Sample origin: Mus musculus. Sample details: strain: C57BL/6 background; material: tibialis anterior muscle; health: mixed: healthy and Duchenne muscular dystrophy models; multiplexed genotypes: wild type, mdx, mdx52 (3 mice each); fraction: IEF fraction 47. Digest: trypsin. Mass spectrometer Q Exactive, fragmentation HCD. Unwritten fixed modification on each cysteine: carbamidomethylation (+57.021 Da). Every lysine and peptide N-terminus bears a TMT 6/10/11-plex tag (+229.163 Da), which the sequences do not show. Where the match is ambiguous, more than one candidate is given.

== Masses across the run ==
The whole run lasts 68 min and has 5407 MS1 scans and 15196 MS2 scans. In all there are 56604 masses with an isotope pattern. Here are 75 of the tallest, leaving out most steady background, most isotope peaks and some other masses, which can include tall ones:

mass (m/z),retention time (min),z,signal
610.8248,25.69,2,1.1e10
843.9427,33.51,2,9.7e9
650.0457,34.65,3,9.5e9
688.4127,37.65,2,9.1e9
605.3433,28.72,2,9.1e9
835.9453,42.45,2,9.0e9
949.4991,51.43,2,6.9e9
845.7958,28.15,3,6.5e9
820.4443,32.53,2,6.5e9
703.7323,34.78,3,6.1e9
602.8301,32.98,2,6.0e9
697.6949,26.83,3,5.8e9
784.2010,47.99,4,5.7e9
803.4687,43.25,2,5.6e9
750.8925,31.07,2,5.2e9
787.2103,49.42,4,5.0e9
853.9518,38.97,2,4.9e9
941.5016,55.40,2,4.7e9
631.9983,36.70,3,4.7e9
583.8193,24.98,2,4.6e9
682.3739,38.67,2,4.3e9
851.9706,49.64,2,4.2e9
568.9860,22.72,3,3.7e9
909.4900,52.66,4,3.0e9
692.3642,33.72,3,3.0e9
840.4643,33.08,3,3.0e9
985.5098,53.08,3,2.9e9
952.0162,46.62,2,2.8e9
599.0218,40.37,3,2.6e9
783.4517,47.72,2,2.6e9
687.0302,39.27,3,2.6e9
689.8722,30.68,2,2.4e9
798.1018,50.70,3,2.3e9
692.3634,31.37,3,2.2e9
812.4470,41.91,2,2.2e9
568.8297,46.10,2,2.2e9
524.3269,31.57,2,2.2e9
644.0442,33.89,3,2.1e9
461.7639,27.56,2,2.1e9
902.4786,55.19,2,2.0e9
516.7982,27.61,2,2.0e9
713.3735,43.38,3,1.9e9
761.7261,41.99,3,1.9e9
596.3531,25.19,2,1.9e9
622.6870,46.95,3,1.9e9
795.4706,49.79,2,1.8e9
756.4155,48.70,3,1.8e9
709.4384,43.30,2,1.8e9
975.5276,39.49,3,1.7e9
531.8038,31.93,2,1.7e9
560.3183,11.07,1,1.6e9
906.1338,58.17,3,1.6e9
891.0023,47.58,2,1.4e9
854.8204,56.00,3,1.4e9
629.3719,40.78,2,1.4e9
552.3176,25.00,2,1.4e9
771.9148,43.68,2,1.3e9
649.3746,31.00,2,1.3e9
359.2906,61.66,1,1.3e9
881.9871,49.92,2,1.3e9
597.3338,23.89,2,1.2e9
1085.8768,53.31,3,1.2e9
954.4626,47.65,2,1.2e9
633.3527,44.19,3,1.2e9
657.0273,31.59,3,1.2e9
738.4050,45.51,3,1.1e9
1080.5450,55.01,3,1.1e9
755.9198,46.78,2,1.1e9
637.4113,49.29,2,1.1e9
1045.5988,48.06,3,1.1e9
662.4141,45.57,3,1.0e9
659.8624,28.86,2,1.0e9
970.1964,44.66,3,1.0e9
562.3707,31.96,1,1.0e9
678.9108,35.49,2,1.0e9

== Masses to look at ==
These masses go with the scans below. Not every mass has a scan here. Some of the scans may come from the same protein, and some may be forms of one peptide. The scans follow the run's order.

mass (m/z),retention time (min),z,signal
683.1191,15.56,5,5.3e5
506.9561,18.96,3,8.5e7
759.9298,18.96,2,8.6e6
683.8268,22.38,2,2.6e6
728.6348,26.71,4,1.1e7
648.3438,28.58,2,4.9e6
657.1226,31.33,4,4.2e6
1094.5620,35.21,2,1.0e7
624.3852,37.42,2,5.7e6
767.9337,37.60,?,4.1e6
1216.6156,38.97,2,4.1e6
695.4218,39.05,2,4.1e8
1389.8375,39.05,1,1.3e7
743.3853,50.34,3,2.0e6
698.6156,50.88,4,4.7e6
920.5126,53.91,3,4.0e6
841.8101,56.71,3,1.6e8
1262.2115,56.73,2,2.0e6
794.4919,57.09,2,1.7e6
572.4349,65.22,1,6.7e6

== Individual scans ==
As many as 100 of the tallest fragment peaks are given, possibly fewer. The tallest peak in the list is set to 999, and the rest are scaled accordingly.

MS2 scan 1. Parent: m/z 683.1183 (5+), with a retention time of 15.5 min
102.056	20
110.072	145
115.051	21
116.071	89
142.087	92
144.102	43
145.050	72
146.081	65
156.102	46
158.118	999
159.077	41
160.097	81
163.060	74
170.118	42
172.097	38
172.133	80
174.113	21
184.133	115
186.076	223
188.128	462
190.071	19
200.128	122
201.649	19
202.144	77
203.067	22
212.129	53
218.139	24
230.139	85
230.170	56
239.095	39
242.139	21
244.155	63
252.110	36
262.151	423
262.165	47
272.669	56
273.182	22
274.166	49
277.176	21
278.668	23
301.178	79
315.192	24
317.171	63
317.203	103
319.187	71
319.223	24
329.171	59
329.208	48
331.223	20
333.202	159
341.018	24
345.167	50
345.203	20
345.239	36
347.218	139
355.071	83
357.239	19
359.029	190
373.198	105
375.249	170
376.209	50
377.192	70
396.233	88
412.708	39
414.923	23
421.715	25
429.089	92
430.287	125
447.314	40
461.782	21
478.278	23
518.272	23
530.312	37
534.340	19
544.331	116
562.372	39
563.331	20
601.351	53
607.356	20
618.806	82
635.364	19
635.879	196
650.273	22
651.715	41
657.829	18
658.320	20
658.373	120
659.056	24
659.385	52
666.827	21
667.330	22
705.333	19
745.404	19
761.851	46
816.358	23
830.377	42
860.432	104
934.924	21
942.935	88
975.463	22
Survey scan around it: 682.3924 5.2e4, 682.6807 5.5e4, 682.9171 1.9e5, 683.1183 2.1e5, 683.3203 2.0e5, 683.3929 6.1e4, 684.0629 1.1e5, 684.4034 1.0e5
Best hit: SLNGGSDAQESNHPQHNGDSNEDGKDSR at M+1 (prob. 90%) or SLNGGSDAQESN(deam)HPQHNGDSNEDGKDSR (prob. 10%)
Source protein: PC4 and SFRS1-interacting protein (Psip1, Q99JF8)
Peak annotations, assuming the first:
| m/z | ion |
|---|---|
| 262.151 | y2 |
| 396.233 | y5 2+ |
| 518.272 | y7 2+ |
| 618.806 | y9 2+ |
| 761.851 | y12 2+ |
| 830.377 | y13 2+ |
| 942.935 | y15 2+ |
| 317.203 | b1 |
| 430.287 | b2 |
| 544.331 | b3 |
| 601.351 | b4 |
| 658.373 | b5 |
| 745.404 | b6 |
| 860.432 | b7 |
| 530.312 | DGK internal |
| 102.056 | E immonium |
| 110.072 | H immonium |
| 230.170 | cleaved tag |

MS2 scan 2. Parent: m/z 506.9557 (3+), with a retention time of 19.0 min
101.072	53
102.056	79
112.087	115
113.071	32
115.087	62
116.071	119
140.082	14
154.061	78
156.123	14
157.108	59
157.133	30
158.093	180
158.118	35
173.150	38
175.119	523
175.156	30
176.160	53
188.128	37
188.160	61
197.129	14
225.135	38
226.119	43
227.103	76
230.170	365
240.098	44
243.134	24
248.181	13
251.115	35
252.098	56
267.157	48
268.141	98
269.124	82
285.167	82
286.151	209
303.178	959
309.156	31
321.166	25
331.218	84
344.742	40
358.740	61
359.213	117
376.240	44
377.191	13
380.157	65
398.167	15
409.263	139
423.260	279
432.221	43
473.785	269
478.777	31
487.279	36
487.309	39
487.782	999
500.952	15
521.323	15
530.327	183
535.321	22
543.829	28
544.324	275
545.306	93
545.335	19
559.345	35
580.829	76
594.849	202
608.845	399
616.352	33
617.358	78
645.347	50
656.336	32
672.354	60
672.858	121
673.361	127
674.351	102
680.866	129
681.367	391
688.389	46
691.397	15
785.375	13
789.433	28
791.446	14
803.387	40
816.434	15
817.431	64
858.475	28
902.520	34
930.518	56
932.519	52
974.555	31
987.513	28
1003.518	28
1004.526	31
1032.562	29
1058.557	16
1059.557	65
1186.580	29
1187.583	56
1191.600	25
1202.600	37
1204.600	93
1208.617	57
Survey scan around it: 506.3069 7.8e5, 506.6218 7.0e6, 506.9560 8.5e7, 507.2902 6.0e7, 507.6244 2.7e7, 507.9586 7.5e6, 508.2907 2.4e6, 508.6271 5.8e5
Best hit: EKEELEQR (prob. 99%)
Source protein: Eukaryotic translation initiation factor 3 subunit A (Eif3a, P23116)
Peak annotations:
| m/z | ion |
|---|---|
| 175.119 | y1 |
| 303.178 | y2 |
| 432.221 | y3 |
| 545.306 | y4 |
| 674.351 | y5 |
| 803.387 | y6 |
| 580.829 | y7 2+ |
| 359.213 | b1 |
| 358.740 | b2 2+ |
| 423.260 | b3 2+ |
| 974.555 | b4 |
| 487.782 | b4 2+ |
| 544.324 | b5 2+ |
| 608.845 | b6 2+ |
| 157.108 | y1-H2O |
| 158.093 | y1-NH3 |
| 285.167 | y2-H2O |
| 286.151 | y2-NH3 |
| 656.336 | y5-H2O |
| 785.375 | y6-H2O |
| 478.777 | b4-H2O 2+ |
| 535.321 | b5-H2O 2+ |
| 331.218 | a1 |
| 500.952 | parent-H2O 3+ |
| 243.134 | EL internal |
| 487.309 | KE internal |
| 616.352 | KEE internal |
| 101.072 | Q immonium |
| 102.056 | E immonium |
| 112.087 | R-NH3 immonium |
| 230.170 | cleaved tag |

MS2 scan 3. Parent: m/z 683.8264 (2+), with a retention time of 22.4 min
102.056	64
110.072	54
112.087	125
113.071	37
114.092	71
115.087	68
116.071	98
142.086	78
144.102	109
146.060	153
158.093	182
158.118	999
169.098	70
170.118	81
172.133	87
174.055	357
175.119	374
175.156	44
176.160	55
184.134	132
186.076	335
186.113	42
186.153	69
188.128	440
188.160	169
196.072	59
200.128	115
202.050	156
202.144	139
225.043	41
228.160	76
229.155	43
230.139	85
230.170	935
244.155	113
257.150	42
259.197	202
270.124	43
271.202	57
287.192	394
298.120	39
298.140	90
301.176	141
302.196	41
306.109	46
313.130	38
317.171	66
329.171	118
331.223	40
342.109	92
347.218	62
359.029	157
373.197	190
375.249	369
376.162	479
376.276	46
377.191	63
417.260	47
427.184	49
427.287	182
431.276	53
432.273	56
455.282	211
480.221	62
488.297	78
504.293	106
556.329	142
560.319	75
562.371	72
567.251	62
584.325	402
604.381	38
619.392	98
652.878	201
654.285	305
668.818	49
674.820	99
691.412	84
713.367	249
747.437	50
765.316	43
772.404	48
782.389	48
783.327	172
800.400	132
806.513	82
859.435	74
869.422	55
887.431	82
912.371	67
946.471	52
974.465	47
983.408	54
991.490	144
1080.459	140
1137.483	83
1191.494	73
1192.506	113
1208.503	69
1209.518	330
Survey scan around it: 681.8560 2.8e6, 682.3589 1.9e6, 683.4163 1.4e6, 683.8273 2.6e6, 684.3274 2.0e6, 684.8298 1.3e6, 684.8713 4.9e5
Best hit: GPAEESSSW(diox)R (prob. 90%)
Source protein: Eukaryotic translation initiation factor 3 subunit A (Eif3a, P23116)
Peak annotations:
| m/z | ion |
|---|---|
| 175.119 | y1 |
| 480.221 | y3 |
| 567.251 | y4 |
| 654.285 | y5 |
| 783.327 | y6 |
| 912.371 | y7 |
| 983.408 | y8 |
| 1080.459 | y9 |
| 287.192 | b1 |
| 455.282 | b3 |
| 584.325 | b4 |
| 713.367 | b5 |
| 800.400 | b6 |
| 887.431 | b7 |
| 974.465 | b8 |
| 158.093 | y1-NH3 |
| 376.162 | y2-NH3 |
| 765.316 | y6-H2O |
| 782.389 | b6-H2O |
| 869.422 | b7-H2O |
| 259.197 | a1 |
| 427.287 | a3 |
| 556.329 | a4 |
| 772.404 | a6 |
| 859.435 | a7 |
| 946.471 | a8 |
| 674.820 | parent-H2O 2+ |
| 298.140 | PAE internal |
| 427.184 | PAEE internal |
| 102.056 | E immonium |
| 112.087 | R-NH3 immonium |
| 230.170 | cleaved tag |

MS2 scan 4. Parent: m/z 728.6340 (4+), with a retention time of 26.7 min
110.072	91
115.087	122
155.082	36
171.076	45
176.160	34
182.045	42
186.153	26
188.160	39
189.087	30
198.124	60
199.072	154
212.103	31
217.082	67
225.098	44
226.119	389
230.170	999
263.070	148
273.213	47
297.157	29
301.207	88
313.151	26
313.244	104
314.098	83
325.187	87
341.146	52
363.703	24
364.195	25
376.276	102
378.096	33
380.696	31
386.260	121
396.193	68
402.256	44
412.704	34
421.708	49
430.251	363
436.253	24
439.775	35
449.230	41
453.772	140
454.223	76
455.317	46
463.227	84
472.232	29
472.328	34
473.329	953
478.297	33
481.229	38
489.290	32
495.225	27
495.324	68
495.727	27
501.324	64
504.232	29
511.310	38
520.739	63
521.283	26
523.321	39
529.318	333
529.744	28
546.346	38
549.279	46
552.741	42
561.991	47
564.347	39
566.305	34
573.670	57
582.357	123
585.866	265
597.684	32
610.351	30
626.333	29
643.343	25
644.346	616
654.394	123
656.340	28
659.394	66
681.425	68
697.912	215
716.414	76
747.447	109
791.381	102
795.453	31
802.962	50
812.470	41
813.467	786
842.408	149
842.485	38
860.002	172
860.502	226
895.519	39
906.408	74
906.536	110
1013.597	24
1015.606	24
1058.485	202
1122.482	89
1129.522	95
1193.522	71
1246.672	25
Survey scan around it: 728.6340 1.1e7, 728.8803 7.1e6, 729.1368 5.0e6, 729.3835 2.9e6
Best hit: AEVDM(ox)DTDAPQVSHKPGGEPK (prob. 99%)
Source protein: Cytoplasmic dynein 1 heavy chain 1 (Dync1h1, Q9JHU4)
Peak annotations:
| m/z | ion |
|---|---|
| 376.276 | y1 |
| 473.329 | y2 |
| 659.394 | y4 |
| 716.414 | y5 |
| 813.467 | y6 |
| 585.866 | y7 2+ |
| 654.394 | y8 2+ |
| 697.912 | y9 2+ |
| 747.447 | y10 2+ |
| 860.002 | y12 2+ |
| 573.670 | y12 3+ |
| 895.519 | y13 2+ |
| 301.207 | b1 |
| 430.251 | b2 |
| 529.318 | b3 |
| 644.346 | b4 |
| 791.381 | b5 |
| 906.408 | b6 |
| 1122.482 | b8 |
| 1193.522 | b9 |
| 455.317 | y2-H2O |
| 795.453 | y6-H2O |
| 802.962 | y11-NH3 2+ |
| 511.310 | b3-H2O |
| 626.333 | b4-H2O |
| 842.408 | b6-CH4SO |
| 1058.485 | b8-CH4SO |
| 1129.522 | b9-CH4SO |
| 273.213 | a1 |
| 402.256 | a2 |
| 501.324 | a3 |
| 155.082 | PG internal |
| 189.087 | DT-CO internal |
| 198.124 | PQ-CO internal |
| 199.072 | DT-H2O internal |
| 212.103 | PGG internal |
| 217.082 | DT internal |
| 225.098 | SH internal |
| 226.119 | PQ internal |
| 263.070 | DM(ox) internal |
| 297.157 | APQ internal |
| 325.187 | PQV internal |
| 341.146 | PGGE internal |
| 378.096 | DM(ox)D internal |
| 495.324 | HK internal |
| 549.279 | PQVSH internal |
| 564.347 | SHK-H2O internal |
| 582.357 | SHK internal |
| 681.425 | VSHK internal |
| 906.536 | PQVSHK internal |
| 110.072 | H immonium |
| 230.170 | cleaved tag |
| 860.502 | y12 2+ 13C |

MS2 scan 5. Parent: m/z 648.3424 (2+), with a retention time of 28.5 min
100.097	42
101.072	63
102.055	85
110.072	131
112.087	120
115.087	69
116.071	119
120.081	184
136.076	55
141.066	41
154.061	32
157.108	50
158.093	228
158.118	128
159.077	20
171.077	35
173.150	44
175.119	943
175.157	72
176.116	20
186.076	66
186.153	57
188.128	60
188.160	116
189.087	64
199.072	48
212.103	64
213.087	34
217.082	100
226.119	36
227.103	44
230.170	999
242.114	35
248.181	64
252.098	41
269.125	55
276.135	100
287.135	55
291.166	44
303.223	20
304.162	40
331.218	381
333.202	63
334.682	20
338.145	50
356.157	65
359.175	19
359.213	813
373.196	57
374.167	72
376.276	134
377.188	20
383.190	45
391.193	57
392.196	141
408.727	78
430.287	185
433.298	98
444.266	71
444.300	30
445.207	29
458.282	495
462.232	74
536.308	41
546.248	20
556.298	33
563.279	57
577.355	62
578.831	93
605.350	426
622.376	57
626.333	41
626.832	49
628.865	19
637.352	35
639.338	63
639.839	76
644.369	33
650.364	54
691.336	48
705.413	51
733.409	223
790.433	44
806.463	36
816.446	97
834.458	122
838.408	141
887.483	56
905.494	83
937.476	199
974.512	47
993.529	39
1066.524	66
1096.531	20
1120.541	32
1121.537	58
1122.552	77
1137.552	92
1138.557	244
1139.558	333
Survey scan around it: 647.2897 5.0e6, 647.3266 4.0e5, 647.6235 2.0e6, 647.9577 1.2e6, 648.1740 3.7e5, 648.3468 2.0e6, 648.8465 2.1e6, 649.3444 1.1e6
Best hit: EVFQTASER (prob. 99%)
Source protein: MMS19 nucleotide excision repair protein homolog (Mms19, Q9D071)
Peak annotations:
| m/z | ion |
|---|---|
| 175.119 | y1 |
| 304.162 | y2 |
| 391.193 | y3 |
| 462.232 | y4 |
| 563.279 | y5 |
| 691.336 | y6 |
| 838.408 | y7 |
| 937.476 | y8 |
| 359.213 | b1 |
| 458.282 | b2 |
| 605.350 | b3 |
| 733.409 | b4 |
| 834.458 | b5 |
| 905.494 | b6 |
| 157.108 | y1-H2O |
| 158.093 | y1-NH3 |
| 287.135 | y2-NH3 |
| 374.167 | y3-NH3 |
| 445.207 | y4-NH3 |
| 546.248 | y5-NH3 |
| 816.446 | b5-H2O |
| 887.483 | b6-H2O |
| 974.512 | b7-H2O |
| 331.218 | a1 |
| 430.287 | a2 |
| 577.355 | a3 |
| 705.413 | a4 |
| 806.463 | a5 |
| 639.338 | parent-H2O 2+ |
| 141.066 | AS-H2O internal |
| 159.077 | AS internal |
| 189.087 | SE-CO internal |
| 199.072 | SE-H2O internal |
| 217.082 | SE internal |
| 276.135 | FQ internal |
| 101.072 | Q immonium |
| 102.055 | E immonium |
| 112.087 | R-NH3 immonium |
| 120.081 | F immonium |
| 230.170 | cleaved tag |
| 639.839 | parent-H2O 2+ 13C |

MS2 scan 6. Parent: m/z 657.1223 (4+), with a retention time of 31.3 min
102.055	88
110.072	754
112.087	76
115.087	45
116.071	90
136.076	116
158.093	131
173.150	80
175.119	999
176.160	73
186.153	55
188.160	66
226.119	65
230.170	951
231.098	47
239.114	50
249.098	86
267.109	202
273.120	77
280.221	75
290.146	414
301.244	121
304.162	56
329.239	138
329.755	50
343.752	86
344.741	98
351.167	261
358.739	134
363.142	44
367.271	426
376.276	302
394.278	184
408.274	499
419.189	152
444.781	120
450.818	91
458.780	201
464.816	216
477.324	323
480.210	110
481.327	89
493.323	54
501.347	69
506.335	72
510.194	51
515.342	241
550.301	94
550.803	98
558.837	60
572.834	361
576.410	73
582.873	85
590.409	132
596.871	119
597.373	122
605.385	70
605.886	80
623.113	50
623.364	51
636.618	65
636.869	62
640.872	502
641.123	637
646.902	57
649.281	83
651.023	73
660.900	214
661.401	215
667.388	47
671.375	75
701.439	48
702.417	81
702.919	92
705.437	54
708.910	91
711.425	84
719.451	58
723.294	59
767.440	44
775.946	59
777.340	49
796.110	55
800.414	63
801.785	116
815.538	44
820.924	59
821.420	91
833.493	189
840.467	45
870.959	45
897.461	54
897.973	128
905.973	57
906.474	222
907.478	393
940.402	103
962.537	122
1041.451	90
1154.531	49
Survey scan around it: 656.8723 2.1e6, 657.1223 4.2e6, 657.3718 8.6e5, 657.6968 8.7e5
Best hit: KEAELDM(ox)NEELDKK at M+1 (prob. 70%)
Source protein: Platelet-activating factor acetylhydrolase IB subunit beta (Pafah1b1, P63005), if the peptide is right
Peak annotations:
| m/z | ion |
|---|---|
| 376.276 | y1 |
| 367.271 | y2 2+ |
| 481.327 | y4 2+ |
| 667.388 | y7 2+ |
| 358.739 | b2 2+ |
| 458.780 | b4 2+ |
| 572.834 | b6 2+ |
| 640.872 | parent-CH4SO 4+ |
| 102.055 | E immonium |
| 230.170 | cleaved tag |
| 641.123 | parent-CH4SO 4+ 13C |

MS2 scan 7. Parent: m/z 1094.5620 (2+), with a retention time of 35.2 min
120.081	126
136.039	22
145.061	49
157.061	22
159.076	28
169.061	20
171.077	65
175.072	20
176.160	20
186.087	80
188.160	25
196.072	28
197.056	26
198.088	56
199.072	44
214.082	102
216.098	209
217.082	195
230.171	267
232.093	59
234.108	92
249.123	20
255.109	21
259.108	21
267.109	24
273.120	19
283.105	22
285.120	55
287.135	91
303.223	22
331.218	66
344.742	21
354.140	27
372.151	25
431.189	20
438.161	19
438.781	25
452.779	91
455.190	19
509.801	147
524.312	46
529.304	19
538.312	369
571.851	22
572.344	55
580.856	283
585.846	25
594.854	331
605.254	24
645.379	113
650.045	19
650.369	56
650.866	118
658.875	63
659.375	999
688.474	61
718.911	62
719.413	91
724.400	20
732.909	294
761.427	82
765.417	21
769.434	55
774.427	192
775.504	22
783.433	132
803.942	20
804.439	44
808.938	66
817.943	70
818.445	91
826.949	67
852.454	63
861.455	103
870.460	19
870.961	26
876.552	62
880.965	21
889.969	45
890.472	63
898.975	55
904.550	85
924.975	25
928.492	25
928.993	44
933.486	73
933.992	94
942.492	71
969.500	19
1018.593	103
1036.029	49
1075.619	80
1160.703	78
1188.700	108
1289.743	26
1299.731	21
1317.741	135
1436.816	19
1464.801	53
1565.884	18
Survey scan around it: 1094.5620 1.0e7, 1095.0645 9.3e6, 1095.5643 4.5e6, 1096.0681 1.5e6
Best hit: TKSENGLEFTSSGSANT (prob. 99%)
Source protein: Non-selective voltage-gated ion channel VDAC1 (Vdac1, Q60932)
Peak annotations:
| m/z | ion |
|---|---|
| 234.108 | y2 |
| 331.218 | b1 |
| 688.474 | b2 |
| 775.504 | b3 |
| 904.550 | b4 |
| 1018.593 | b5 |
| 1075.619 | b6 |
| 1188.700 | b7 |
| 1317.741 | b8 |
| 659.375 | b8 2+ |
| 1464.801 | b9 |
| 732.909 | b9 2+ |
| 783.433 | b10 2+ |
| 826.949 | b11 2+ |
| 870.460 | b12 2+ |
| 898.975 | b13 2+ |
| 942.492 | b14 2+ |
| 216.098 | y2-H2O |
| 217.082 | y2-NH3 |
| 287.135 | y3-H2O |
| 431.189 | y5-H2O |
| 605.254 | y7-H2O |
| 1299.731 | b8-H2O |
| 650.369 | b8-H2O 2+ |
| 650.866 | b8-NH3 2+ |
| 724.400 | b9-NH3 2+ |
| 774.427 | b10-H2O 2+ |
| 817.943 | b11-H2O 2+ |
| 861.455 | b12-H2O 2+ |
| 889.969 | b13-H2O 2+ |
| 933.486 | b14-H2O 2+ |
| 969.500 | b15-NH3 2+ |
| 303.223 | a1 |
| 876.552 | a4 |
| 1160.703 | a7 |
| 1289.743 | a8 |
| 1436.816 | a9 |
| 145.061 | SG internal |
| 157.061 | SS-H2O internal |
| 159.076 | SA internal |
| 175.072 | SS internal |
| 186.087 | AN internal |
| 214.082 | SSG-H2O internal |
| 232.093 | SSG internal |
| 249.123 | FT internal |
| 255.109 | SAN-H2O internal |
| 273.120 | SAN internal |
| 120.081 | F immonium |
| 230.171 | cleaved tag |
| 818.445 | b11-H2O 2+ 13C |
| 870.961 | b12 2+ 13C |
| 890.472 | b13-H2O 2+ 13C |
| 933.992 | b14-H2O 2+ 13C |

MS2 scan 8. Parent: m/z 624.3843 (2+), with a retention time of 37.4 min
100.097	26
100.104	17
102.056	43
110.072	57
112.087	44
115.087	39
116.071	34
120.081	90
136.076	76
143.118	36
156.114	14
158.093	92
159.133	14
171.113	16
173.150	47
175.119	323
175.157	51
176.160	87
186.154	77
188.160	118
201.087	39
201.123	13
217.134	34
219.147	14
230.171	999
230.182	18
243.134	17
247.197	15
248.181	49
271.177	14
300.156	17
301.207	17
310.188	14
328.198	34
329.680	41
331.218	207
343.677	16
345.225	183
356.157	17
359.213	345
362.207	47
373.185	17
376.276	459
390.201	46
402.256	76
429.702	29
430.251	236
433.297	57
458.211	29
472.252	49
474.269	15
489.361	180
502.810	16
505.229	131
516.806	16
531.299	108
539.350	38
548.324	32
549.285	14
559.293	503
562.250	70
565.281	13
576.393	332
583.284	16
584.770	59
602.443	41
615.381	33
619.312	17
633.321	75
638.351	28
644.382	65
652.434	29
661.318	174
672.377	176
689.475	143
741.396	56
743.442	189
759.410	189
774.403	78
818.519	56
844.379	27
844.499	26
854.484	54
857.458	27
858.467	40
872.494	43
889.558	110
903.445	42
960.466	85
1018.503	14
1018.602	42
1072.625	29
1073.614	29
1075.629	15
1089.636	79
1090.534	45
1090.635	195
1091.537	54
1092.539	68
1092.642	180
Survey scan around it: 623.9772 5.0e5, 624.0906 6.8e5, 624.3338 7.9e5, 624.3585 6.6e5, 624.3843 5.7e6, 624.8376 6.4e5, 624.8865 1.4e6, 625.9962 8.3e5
Best hit: EAEISLK (prob. 70%) or AEELSLK (prob. 30%)
Source protein: PC4 and SFRS1-interacting protein (Psip1, Q99JF8), if the peptide is right
Peak annotations, assuming the first:
| m/z | ion |
|---|---|
| 376.276 | y1 |
| 489.361 | y2 |
| 576.393 | y3 |
| 689.475 | y4 |
| 818.519 | y5 |
| 889.558 | y6 |
| 359.213 | b1 |
| 430.251 | b2 |
| 559.293 | b3 |
| 672.377 | b4 |
| 759.410 | b5 |
| 872.494 | b6 |
| 741.396 | b5-H2O |
| 854.484 | b6-H2O |
| 331.218 | a1 |
| 402.256 | a2 |
| 531.299 | a3 |
| 644.382 | a4 |
| 844.499 | a6 |
| 615.381 | parent-H2O 2+ |
| 102.056 | E immonium |
| 230.171 | cleaved tag |

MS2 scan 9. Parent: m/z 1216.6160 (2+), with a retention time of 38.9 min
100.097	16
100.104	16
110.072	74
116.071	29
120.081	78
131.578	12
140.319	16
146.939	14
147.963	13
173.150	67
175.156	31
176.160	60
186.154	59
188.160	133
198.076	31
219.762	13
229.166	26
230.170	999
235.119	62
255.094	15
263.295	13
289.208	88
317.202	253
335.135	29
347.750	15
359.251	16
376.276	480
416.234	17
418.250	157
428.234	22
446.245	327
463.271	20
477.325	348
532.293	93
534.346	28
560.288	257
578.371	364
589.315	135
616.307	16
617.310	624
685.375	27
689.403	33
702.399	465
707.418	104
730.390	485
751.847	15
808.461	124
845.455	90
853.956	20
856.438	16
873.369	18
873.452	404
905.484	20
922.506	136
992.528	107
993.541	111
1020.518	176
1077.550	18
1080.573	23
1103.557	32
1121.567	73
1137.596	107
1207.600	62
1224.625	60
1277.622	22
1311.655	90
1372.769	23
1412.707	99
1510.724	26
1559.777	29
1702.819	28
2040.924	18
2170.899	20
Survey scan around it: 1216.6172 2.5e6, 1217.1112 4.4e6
Best hit: SENGLE(me)FTSSGSANTETTK (prob. 90%)
Source protein: Non-selective voltage-gated ion channel VDAC1 (Vdac1, Q60932)
Peak annotations:
| m/z | ion |
|---|---|
| 376.276 | y1 |
| 477.325 | y2 |
| 578.371 | y3 |
| 707.418 | y4 |
| 808.461 | y5 |
| 922.506 | y6 |
| 993.541 | y7 |
| 1080.573 | y8 |
| 1137.596 | y9 |
| 1224.625 | y10 |
| 1311.655 | y11 |
| 1412.707 | y12 |
| 1559.777 | y13 |
| 317.202 | b1 |
| 446.245 | b2 |
| 560.288 | b3 |
| 617.310 | b4 |
| 730.390 | b5 |
| 873.452 | b6 |
| 1020.518 | b7 |
| 1121.567 | b8 |
| 1510.724 | b13 |
| 359.251 | y1-NH3 |
| 689.403 | y4-H2O |
| 905.484 | y6-NH3 |
| 428.234 | b2-H2O |
| 1103.557 | b8-H2O |
| 1277.622 | b10-H2O |
| 289.208 | a1 |
| 418.250 | a2 |
| 532.293 | a3 |
| 589.315 | a4 |
| 702.399 | a5 |
| 845.455 | a6 |
| 992.528 | a7 |
| 1207.600 | parent-H2O 2+ |
| 120.081 | F immonium |
| 230.170 | cleaved tag |

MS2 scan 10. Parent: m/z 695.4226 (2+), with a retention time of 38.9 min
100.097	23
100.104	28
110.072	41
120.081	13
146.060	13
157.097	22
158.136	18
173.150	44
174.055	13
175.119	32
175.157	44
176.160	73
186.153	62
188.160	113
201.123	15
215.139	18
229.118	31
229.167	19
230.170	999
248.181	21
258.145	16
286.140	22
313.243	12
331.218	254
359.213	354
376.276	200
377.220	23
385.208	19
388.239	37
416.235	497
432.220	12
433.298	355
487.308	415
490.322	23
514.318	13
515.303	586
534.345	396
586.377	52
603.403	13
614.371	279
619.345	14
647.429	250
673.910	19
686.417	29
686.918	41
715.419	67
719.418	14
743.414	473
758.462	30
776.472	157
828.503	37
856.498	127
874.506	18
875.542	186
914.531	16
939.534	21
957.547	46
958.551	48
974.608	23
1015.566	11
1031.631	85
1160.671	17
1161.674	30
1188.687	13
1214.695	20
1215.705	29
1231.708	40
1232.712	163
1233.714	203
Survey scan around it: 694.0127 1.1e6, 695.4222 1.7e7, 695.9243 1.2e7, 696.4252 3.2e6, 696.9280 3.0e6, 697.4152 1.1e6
Best hit: EGVVEITGK (prob. 99%)
Source protein: Heat shock protein beta-1 (Hspb1, P14602)
Peak annotations:
| m/z | ion |
|---|---|
| 376.276 | y1 |
| 433.298 | y2 |
| 534.345 | y3 |
| 647.429 | y4 |
| 776.472 | y5 |
| 875.542 | y6 |
| 974.608 | y7 |
| 1031.631 | y8 |
| 359.213 | b1 |
| 416.235 | b2 |
| 515.303 | b3 |
| 614.371 | b4 |
| 743.414 | b5 |
| 856.498 | b6 |
| 957.547 | b7 |
| 758.462 | y5-H2O |
| 939.534 | b7-H2O |
| 331.218 | a1 |
| 388.239 | a2 |
| 487.308 | a3 |
| 586.377 | a4 |
| 715.419 | a5 |
| 828.503 | a6 |
| 686.417 | parent-H2O 2+ |
| 157.097 | GV internal |
| 201.123 | VE-CO internal |
| 215.139 | IT internal |
| 229.118 | VE internal |
| 385.208 | GVVE internal |
| 230.170 | cleaved tag |
| 686.918 | parent-H2O 2+ 13C |
| 958.551 | b7 13C |

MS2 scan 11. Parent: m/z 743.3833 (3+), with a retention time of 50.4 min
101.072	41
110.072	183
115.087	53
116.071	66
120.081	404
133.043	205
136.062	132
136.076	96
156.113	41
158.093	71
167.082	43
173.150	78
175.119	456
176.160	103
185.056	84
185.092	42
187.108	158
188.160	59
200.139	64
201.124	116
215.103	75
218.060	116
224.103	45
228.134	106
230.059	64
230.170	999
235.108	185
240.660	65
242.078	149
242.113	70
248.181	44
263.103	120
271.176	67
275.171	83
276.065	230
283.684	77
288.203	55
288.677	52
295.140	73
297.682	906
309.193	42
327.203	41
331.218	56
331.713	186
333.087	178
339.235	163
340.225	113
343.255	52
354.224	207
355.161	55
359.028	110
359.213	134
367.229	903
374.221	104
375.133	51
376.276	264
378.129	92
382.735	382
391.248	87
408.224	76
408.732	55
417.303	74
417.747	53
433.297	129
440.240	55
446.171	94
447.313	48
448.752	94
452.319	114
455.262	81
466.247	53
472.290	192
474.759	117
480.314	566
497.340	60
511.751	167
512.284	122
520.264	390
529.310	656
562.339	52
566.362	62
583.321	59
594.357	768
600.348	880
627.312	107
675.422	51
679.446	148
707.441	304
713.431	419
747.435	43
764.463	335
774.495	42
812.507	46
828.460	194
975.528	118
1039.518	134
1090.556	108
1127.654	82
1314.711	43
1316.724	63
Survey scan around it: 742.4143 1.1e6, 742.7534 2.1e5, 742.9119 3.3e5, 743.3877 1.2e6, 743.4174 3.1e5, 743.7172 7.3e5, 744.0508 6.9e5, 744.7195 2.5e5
Best hit: HINLGCDVDFDIAGPSIR (prob. 99%)
Source protein: Non-selective voltage-gated ion channel VDAC1 (Vdac1, Q60932)
Peak annotations:
| m/z | ion |
|---|---|
| 175.119 | y1 |
| 288.203 | y2 |
| 472.290 | y4 |
| 529.310 | y5 |
| 600.348 | y6 |
| 713.431 | y7 |
| 828.460 | y8 |
| 975.528 | y9 |
| 1090.556 | y10 |
| 367.229 | b1 |
| 480.314 | b2 |
| 240.660 | b2 2+ |
| 594.357 | b3 |
| 297.682 | b3 2+ |
| 707.441 | b4 |
| 354.224 | b4 2+ |
| 764.463 | b5 |
| 382.735 | b5 2+ |
| 1039.518 | b7 |
| 520.264 | b7 2+ |
| 627.312 | b9 2+ |
| 158.093 | y1-NH3 |
| 271.176 | y2-NH3 |
| 455.262 | y4-NH3 |
| 228.134 | y4-NH3 2+ |
| 512.284 | y5-NH3 |
| 583.321 | y6-NH3 |
| 288.677 | b3-H2O 2+ |
| 747.435 | b5-NH3 |
| 374.221 | b5-NH3 2+ |
| 511.751 | b7-NH3 2+ |
| 339.235 | a1 |
| 452.319 | a2 |
| 566.362 | a3 |
| 679.446 | a4 |
| 167.082 | PS-H2O internal |
| 185.092 | PS internal |
| 187.108 | DV-CO internal |
| 201.124 | SI internal |
| 215.103 | DV internal |
| 218.060 | GC internal |
| 224.103 | GPS-H2O internal |
| 235.108 | DF-CO internal |
| 242.113 | GPS internal |
| 263.103 | DF internal |
| 276.065 | CD internal |
| 333.087 | GCD internal |
| 375.133 | CDV internal |
| 378.129 | DFD internal |
| 446.171 | LGCD internal |
| 110.072 | H immonium |
| 120.081 | F immonium |
| 133.043 | C(cam) immonium |
| 230.170 | cleaved tag |

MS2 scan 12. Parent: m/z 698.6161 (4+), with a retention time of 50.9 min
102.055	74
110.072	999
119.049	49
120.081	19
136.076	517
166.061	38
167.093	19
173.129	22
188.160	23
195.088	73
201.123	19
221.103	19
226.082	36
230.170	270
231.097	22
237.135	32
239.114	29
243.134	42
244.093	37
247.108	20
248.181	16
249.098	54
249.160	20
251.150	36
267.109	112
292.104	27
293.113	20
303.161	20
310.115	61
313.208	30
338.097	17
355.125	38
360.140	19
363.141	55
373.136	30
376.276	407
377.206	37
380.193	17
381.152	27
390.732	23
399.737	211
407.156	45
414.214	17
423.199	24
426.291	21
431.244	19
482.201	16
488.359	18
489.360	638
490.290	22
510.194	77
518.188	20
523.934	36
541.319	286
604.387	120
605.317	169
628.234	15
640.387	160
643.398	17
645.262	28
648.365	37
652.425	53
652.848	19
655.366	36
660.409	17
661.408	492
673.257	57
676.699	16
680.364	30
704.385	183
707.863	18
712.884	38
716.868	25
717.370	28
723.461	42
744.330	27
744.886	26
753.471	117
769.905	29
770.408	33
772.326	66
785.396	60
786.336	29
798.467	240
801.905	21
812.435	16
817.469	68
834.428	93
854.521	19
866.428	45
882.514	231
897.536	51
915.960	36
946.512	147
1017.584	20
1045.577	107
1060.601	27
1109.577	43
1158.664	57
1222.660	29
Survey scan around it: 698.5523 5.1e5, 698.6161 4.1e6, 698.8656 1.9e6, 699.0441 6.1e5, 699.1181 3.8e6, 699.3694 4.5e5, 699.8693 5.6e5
Best hit: M(ox)LDVLEYIHENEYVHGDIK (prob. 99%)
Source protein: Serine/threonine-protein kinase VRK2 (Vrk2, Q8BN21)
Peak annotations:
| m/z | ion |
|---|---|
| 376.276 | y1 |
| 489.360 | y2 |
| 604.387 | y3 |
| 661.408 | y4 |
| 798.467 | y5 |
| 399.737 | y5 2+ |
| 897.536 | y6 |
| 1060.601 | y7 |
| 716.868 | y10 2+ |
| 785.396 | y11 2+ |
| 523.934 | y11 3+ |
| 377.206 | b1 |
| 490.290 | b2 |
| 605.317 | b3 |
| 704.385 | b4 |
| 817.469 | b5 |
| 946.512 | b6 |
| 1109.577 | b7 |
| 1222.660 | b8 |
| 680.364 | b9 2+ |
| 744.886 | b10 2+ |
| 801.905 | b11 2+ |
| 866.428 | b12 2+ |
| 643.398 | y4-H2O |
| 390.732 | y5-H2O 2+ |
| 707.863 | y10-H2O 2+ |
| 426.291 | b2-CH4SO |
| 541.319 | b3-CH4SO |
| 640.387 | b4-CH4SO |
| 753.471 | b5-CH4SO |
| 882.514 | b6-CH4SO |
| 1045.577 | b7-CH4SO |
| 1158.664 | b8-CH4SO |
| 167.093 | HG-CO internal |
| 195.088 | HG internal |
| 226.082 | EN-H2O internal |
| 237.135 | VH internal |
| 239.114 | HE-CO internal |
| 243.134 | LE internal |
| 244.093 | EN internal |
| 249.098 | HE-H2O internal |
| 251.150 | IH internal |
| 267.109 | HE internal |
| 293.113 | EY internal |
| 310.115 | HGD internal |
| 355.125 | ENE-H2O internal |
| 363.141 | HEN-H2O internal |
| 373.136 | ENE internal |
| 380.193 | IHE internal |
| 381.152 | HEN internal |
| 407.156 | NEY internal |
| 414.214 | YIH internal |
| 423.199 | HGDI internal |
| 510.194 | HENE internal |
| 102.055 | E immonium |
| 110.072 | H immonium |
| 136.076 | Y immonium |
| 230.170 | cleaved tag |
| 717.370 | y10 2+ 13C |

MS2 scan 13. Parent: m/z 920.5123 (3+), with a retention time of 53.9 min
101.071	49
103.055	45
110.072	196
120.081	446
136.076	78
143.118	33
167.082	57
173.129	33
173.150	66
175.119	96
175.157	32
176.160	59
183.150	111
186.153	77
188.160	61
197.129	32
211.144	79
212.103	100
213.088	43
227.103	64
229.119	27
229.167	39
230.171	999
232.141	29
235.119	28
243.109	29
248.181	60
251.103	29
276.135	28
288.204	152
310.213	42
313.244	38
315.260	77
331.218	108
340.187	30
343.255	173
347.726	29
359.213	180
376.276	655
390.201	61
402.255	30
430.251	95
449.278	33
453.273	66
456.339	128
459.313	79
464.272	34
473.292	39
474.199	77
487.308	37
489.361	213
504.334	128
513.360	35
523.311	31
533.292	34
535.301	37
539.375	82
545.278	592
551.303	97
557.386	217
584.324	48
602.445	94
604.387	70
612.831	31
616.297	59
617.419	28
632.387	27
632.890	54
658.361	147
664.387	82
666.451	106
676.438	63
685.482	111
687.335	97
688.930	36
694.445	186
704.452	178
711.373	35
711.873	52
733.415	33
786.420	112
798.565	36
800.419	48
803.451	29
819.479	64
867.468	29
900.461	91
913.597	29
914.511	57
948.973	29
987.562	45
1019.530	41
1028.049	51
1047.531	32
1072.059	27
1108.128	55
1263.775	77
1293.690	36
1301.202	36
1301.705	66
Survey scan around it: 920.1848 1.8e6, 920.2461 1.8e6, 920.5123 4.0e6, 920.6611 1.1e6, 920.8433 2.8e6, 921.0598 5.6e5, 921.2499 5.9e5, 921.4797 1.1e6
Best hit: EADIQNFTSFISKDSIQK at M+1 (prob. 99%)
Source protein: Enoyl-CoA delta isomerase 1, mitochondrial (Eci1, P42125)
Peak annotations:
| m/z | ion |
|---|---|
| 376.276 | y1 |
| 504.334 | y2 |
| 617.419 | y3 |
| 704.452 | y4 |
| 819.479 | y5 |
| 1263.775 | y7 |
| 632.387 | y7 2+ |
| 688.930 | y8 2+ |
| 359.213 | b1 |
| 430.251 | b2 |
| 545.278 | b3 |
| 658.361 | b4 |
| 786.420 | b5 |
| 900.461 | b6 |
| 1047.531 | b7 |
| 1028.049 | b14 2+ |
| 487.308 | y2-NH3 |
| 1019.530 | b14-NH3 2+ |
| 331.218 | a1 |
| 402.255 | a2 |
| 914.511 | parent-NH3 3+ |
| 101.071 | Q immonium |
| 120.081 | F immonium |
| 230.171 | cleaved tag |
| 632.890 | y7 2+ 13C |

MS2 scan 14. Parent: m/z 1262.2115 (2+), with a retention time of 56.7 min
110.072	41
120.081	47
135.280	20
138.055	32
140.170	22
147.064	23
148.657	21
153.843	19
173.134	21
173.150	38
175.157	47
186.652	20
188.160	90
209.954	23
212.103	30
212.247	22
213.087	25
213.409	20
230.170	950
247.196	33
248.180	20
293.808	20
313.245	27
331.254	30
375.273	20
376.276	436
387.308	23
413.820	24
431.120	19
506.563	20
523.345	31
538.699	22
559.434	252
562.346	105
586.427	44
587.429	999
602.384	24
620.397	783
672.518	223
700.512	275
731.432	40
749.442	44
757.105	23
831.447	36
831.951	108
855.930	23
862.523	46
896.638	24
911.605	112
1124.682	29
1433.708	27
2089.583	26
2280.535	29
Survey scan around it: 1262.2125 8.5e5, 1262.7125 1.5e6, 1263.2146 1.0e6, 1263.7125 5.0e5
Best hit: KIPNPDFFEDLEPFK (prob. 99%)
Source protein: Calnexin (Canx, P35564)
Peak annotations:
| m/z | ion |
|---|---|
| 376.276 | y1 |
| 523.345 | y2 |
| 620.397 | y3 |
| 749.442 | y4 |
| 862.523 | y5 |
| 587.429 | b1 |
| 700.512 | b2 |
| 911.605 | b4 |
| 831.447 | b10 2+ |
| 602.384 | y3-H2O |
| 731.432 | y4-H2O |
| 559.434 | a1 |
| 672.518 | a2 |
| 212.103 | PN internal |
| 213.087 | PD internal |
| 120.081 | F immonium |
| 230.170 | cleaved tag |

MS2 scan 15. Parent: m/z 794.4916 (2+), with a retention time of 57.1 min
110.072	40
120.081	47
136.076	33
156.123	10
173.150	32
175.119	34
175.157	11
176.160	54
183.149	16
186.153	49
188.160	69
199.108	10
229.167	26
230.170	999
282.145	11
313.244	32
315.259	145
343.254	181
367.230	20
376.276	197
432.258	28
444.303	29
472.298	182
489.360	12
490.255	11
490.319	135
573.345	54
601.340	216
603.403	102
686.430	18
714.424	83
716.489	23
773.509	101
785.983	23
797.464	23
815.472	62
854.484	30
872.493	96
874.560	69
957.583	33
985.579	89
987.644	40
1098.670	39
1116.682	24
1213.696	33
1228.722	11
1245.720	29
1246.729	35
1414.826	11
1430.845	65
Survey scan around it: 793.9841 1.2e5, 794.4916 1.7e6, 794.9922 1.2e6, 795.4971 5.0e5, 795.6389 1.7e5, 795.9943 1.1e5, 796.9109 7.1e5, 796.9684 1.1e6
Best hit: IEELTGLLNK (prob. 99%)
Source protein: Liprin-beta-2 (Ppfibp2, O35711)
Peak annotations:
| m/z | ion |
|---|---|
| 376.276 | y1 |
| 490.319 | y2 |
| 603.403 | y3 |
| 716.489 | y4 |
| 773.509 | y5 |
| 874.560 | y6 |
| 987.644 | y7 |
| 1116.682 | y8 |
| 1245.720 | y9 |
| 343.254 | b1 |
| 472.298 | b2 |
| 601.340 | b3 |
| 714.424 | b4 |
| 815.472 | b5 |
| 872.493 | b6 |
| 985.579 | b7 |
| 1098.670 | b8 |
| 797.464 | b5-H2O |
| 854.484 | b6-H2O |
| 315.259 | a1 |
| 444.303 | a2 |
| 573.345 | a3 |
| 686.430 | a4 |
| 957.583 | a7 |
| 785.983 | parent-NH3 2+ |
| 230.170 | cleaved tag |
| 1246.729 | y9 13C |

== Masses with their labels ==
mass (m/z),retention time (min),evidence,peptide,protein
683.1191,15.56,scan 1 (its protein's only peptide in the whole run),SLNGGSDAQESNHPQHNGDSNEDGKDSR at M+1,Psip1 (rests on one peptide)
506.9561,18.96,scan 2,EKEELEQR,Eif3a
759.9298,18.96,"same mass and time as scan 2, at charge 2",EKEELEQR,Eif3a
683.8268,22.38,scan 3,GPAEESSSW(diox)R,Eif3a
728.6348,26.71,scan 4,AEVDM(ox)DTDAPQVSHKPGGEPK,Dync1h1
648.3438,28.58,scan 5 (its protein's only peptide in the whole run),EVFQTASER,Mms19 (rests on one peptide)
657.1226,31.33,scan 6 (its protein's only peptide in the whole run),KEAELDM(ox)NEELDKK at M+1 (uncertain),"Pafah1b1, if the peptide is right (rests on one peptide)"
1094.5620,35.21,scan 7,TKSENGLEFTSSGSANT,Vdac1
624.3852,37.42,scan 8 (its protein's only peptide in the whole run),EAEISLK (uncertain),"Psip1, if the peptide is right (rests on one peptide)"
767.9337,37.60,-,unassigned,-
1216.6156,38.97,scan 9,SENGLE(me)FTSSGSANTETTK,Vdac1
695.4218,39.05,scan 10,EGVVEITGK,Hspb1
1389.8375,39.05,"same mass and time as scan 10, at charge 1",EGVVEITGK,Hspb1
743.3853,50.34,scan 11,HINLGCDVDFDIAGPSIR,Vdac1
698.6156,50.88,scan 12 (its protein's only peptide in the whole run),M(ox)LDVLEYIHENEYVHGDIK,Vrk2 (rests on one peptide)
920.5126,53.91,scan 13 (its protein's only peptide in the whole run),EADIQNFTSFISKDSIQK at M+1,Eci1 (rests on one peptide)
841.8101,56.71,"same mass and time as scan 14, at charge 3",KIPNPDFFEDLEPFK,Canx
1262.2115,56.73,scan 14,KIPNPDFFEDLEPFK,Canx
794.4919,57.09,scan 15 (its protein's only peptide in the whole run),IEELTGLLNK,Ppfibp2 (rests on one peptide)
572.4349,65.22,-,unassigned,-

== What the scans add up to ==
- Scans 2 and 3: 2 peptides of Eukaryotic translation initiation factor 3 subunit A (Eif3a, P23116). These scans cover residues 590-597 and 1212-1221 of its 1344 residues.
- Scans 7, 9 and 11: 3 peptides of Non-selective voltage-gated ion channel VDAC1 (Vdac1, Q60932). These scans cover residues 46-66 and 135-152 of its 296 residues.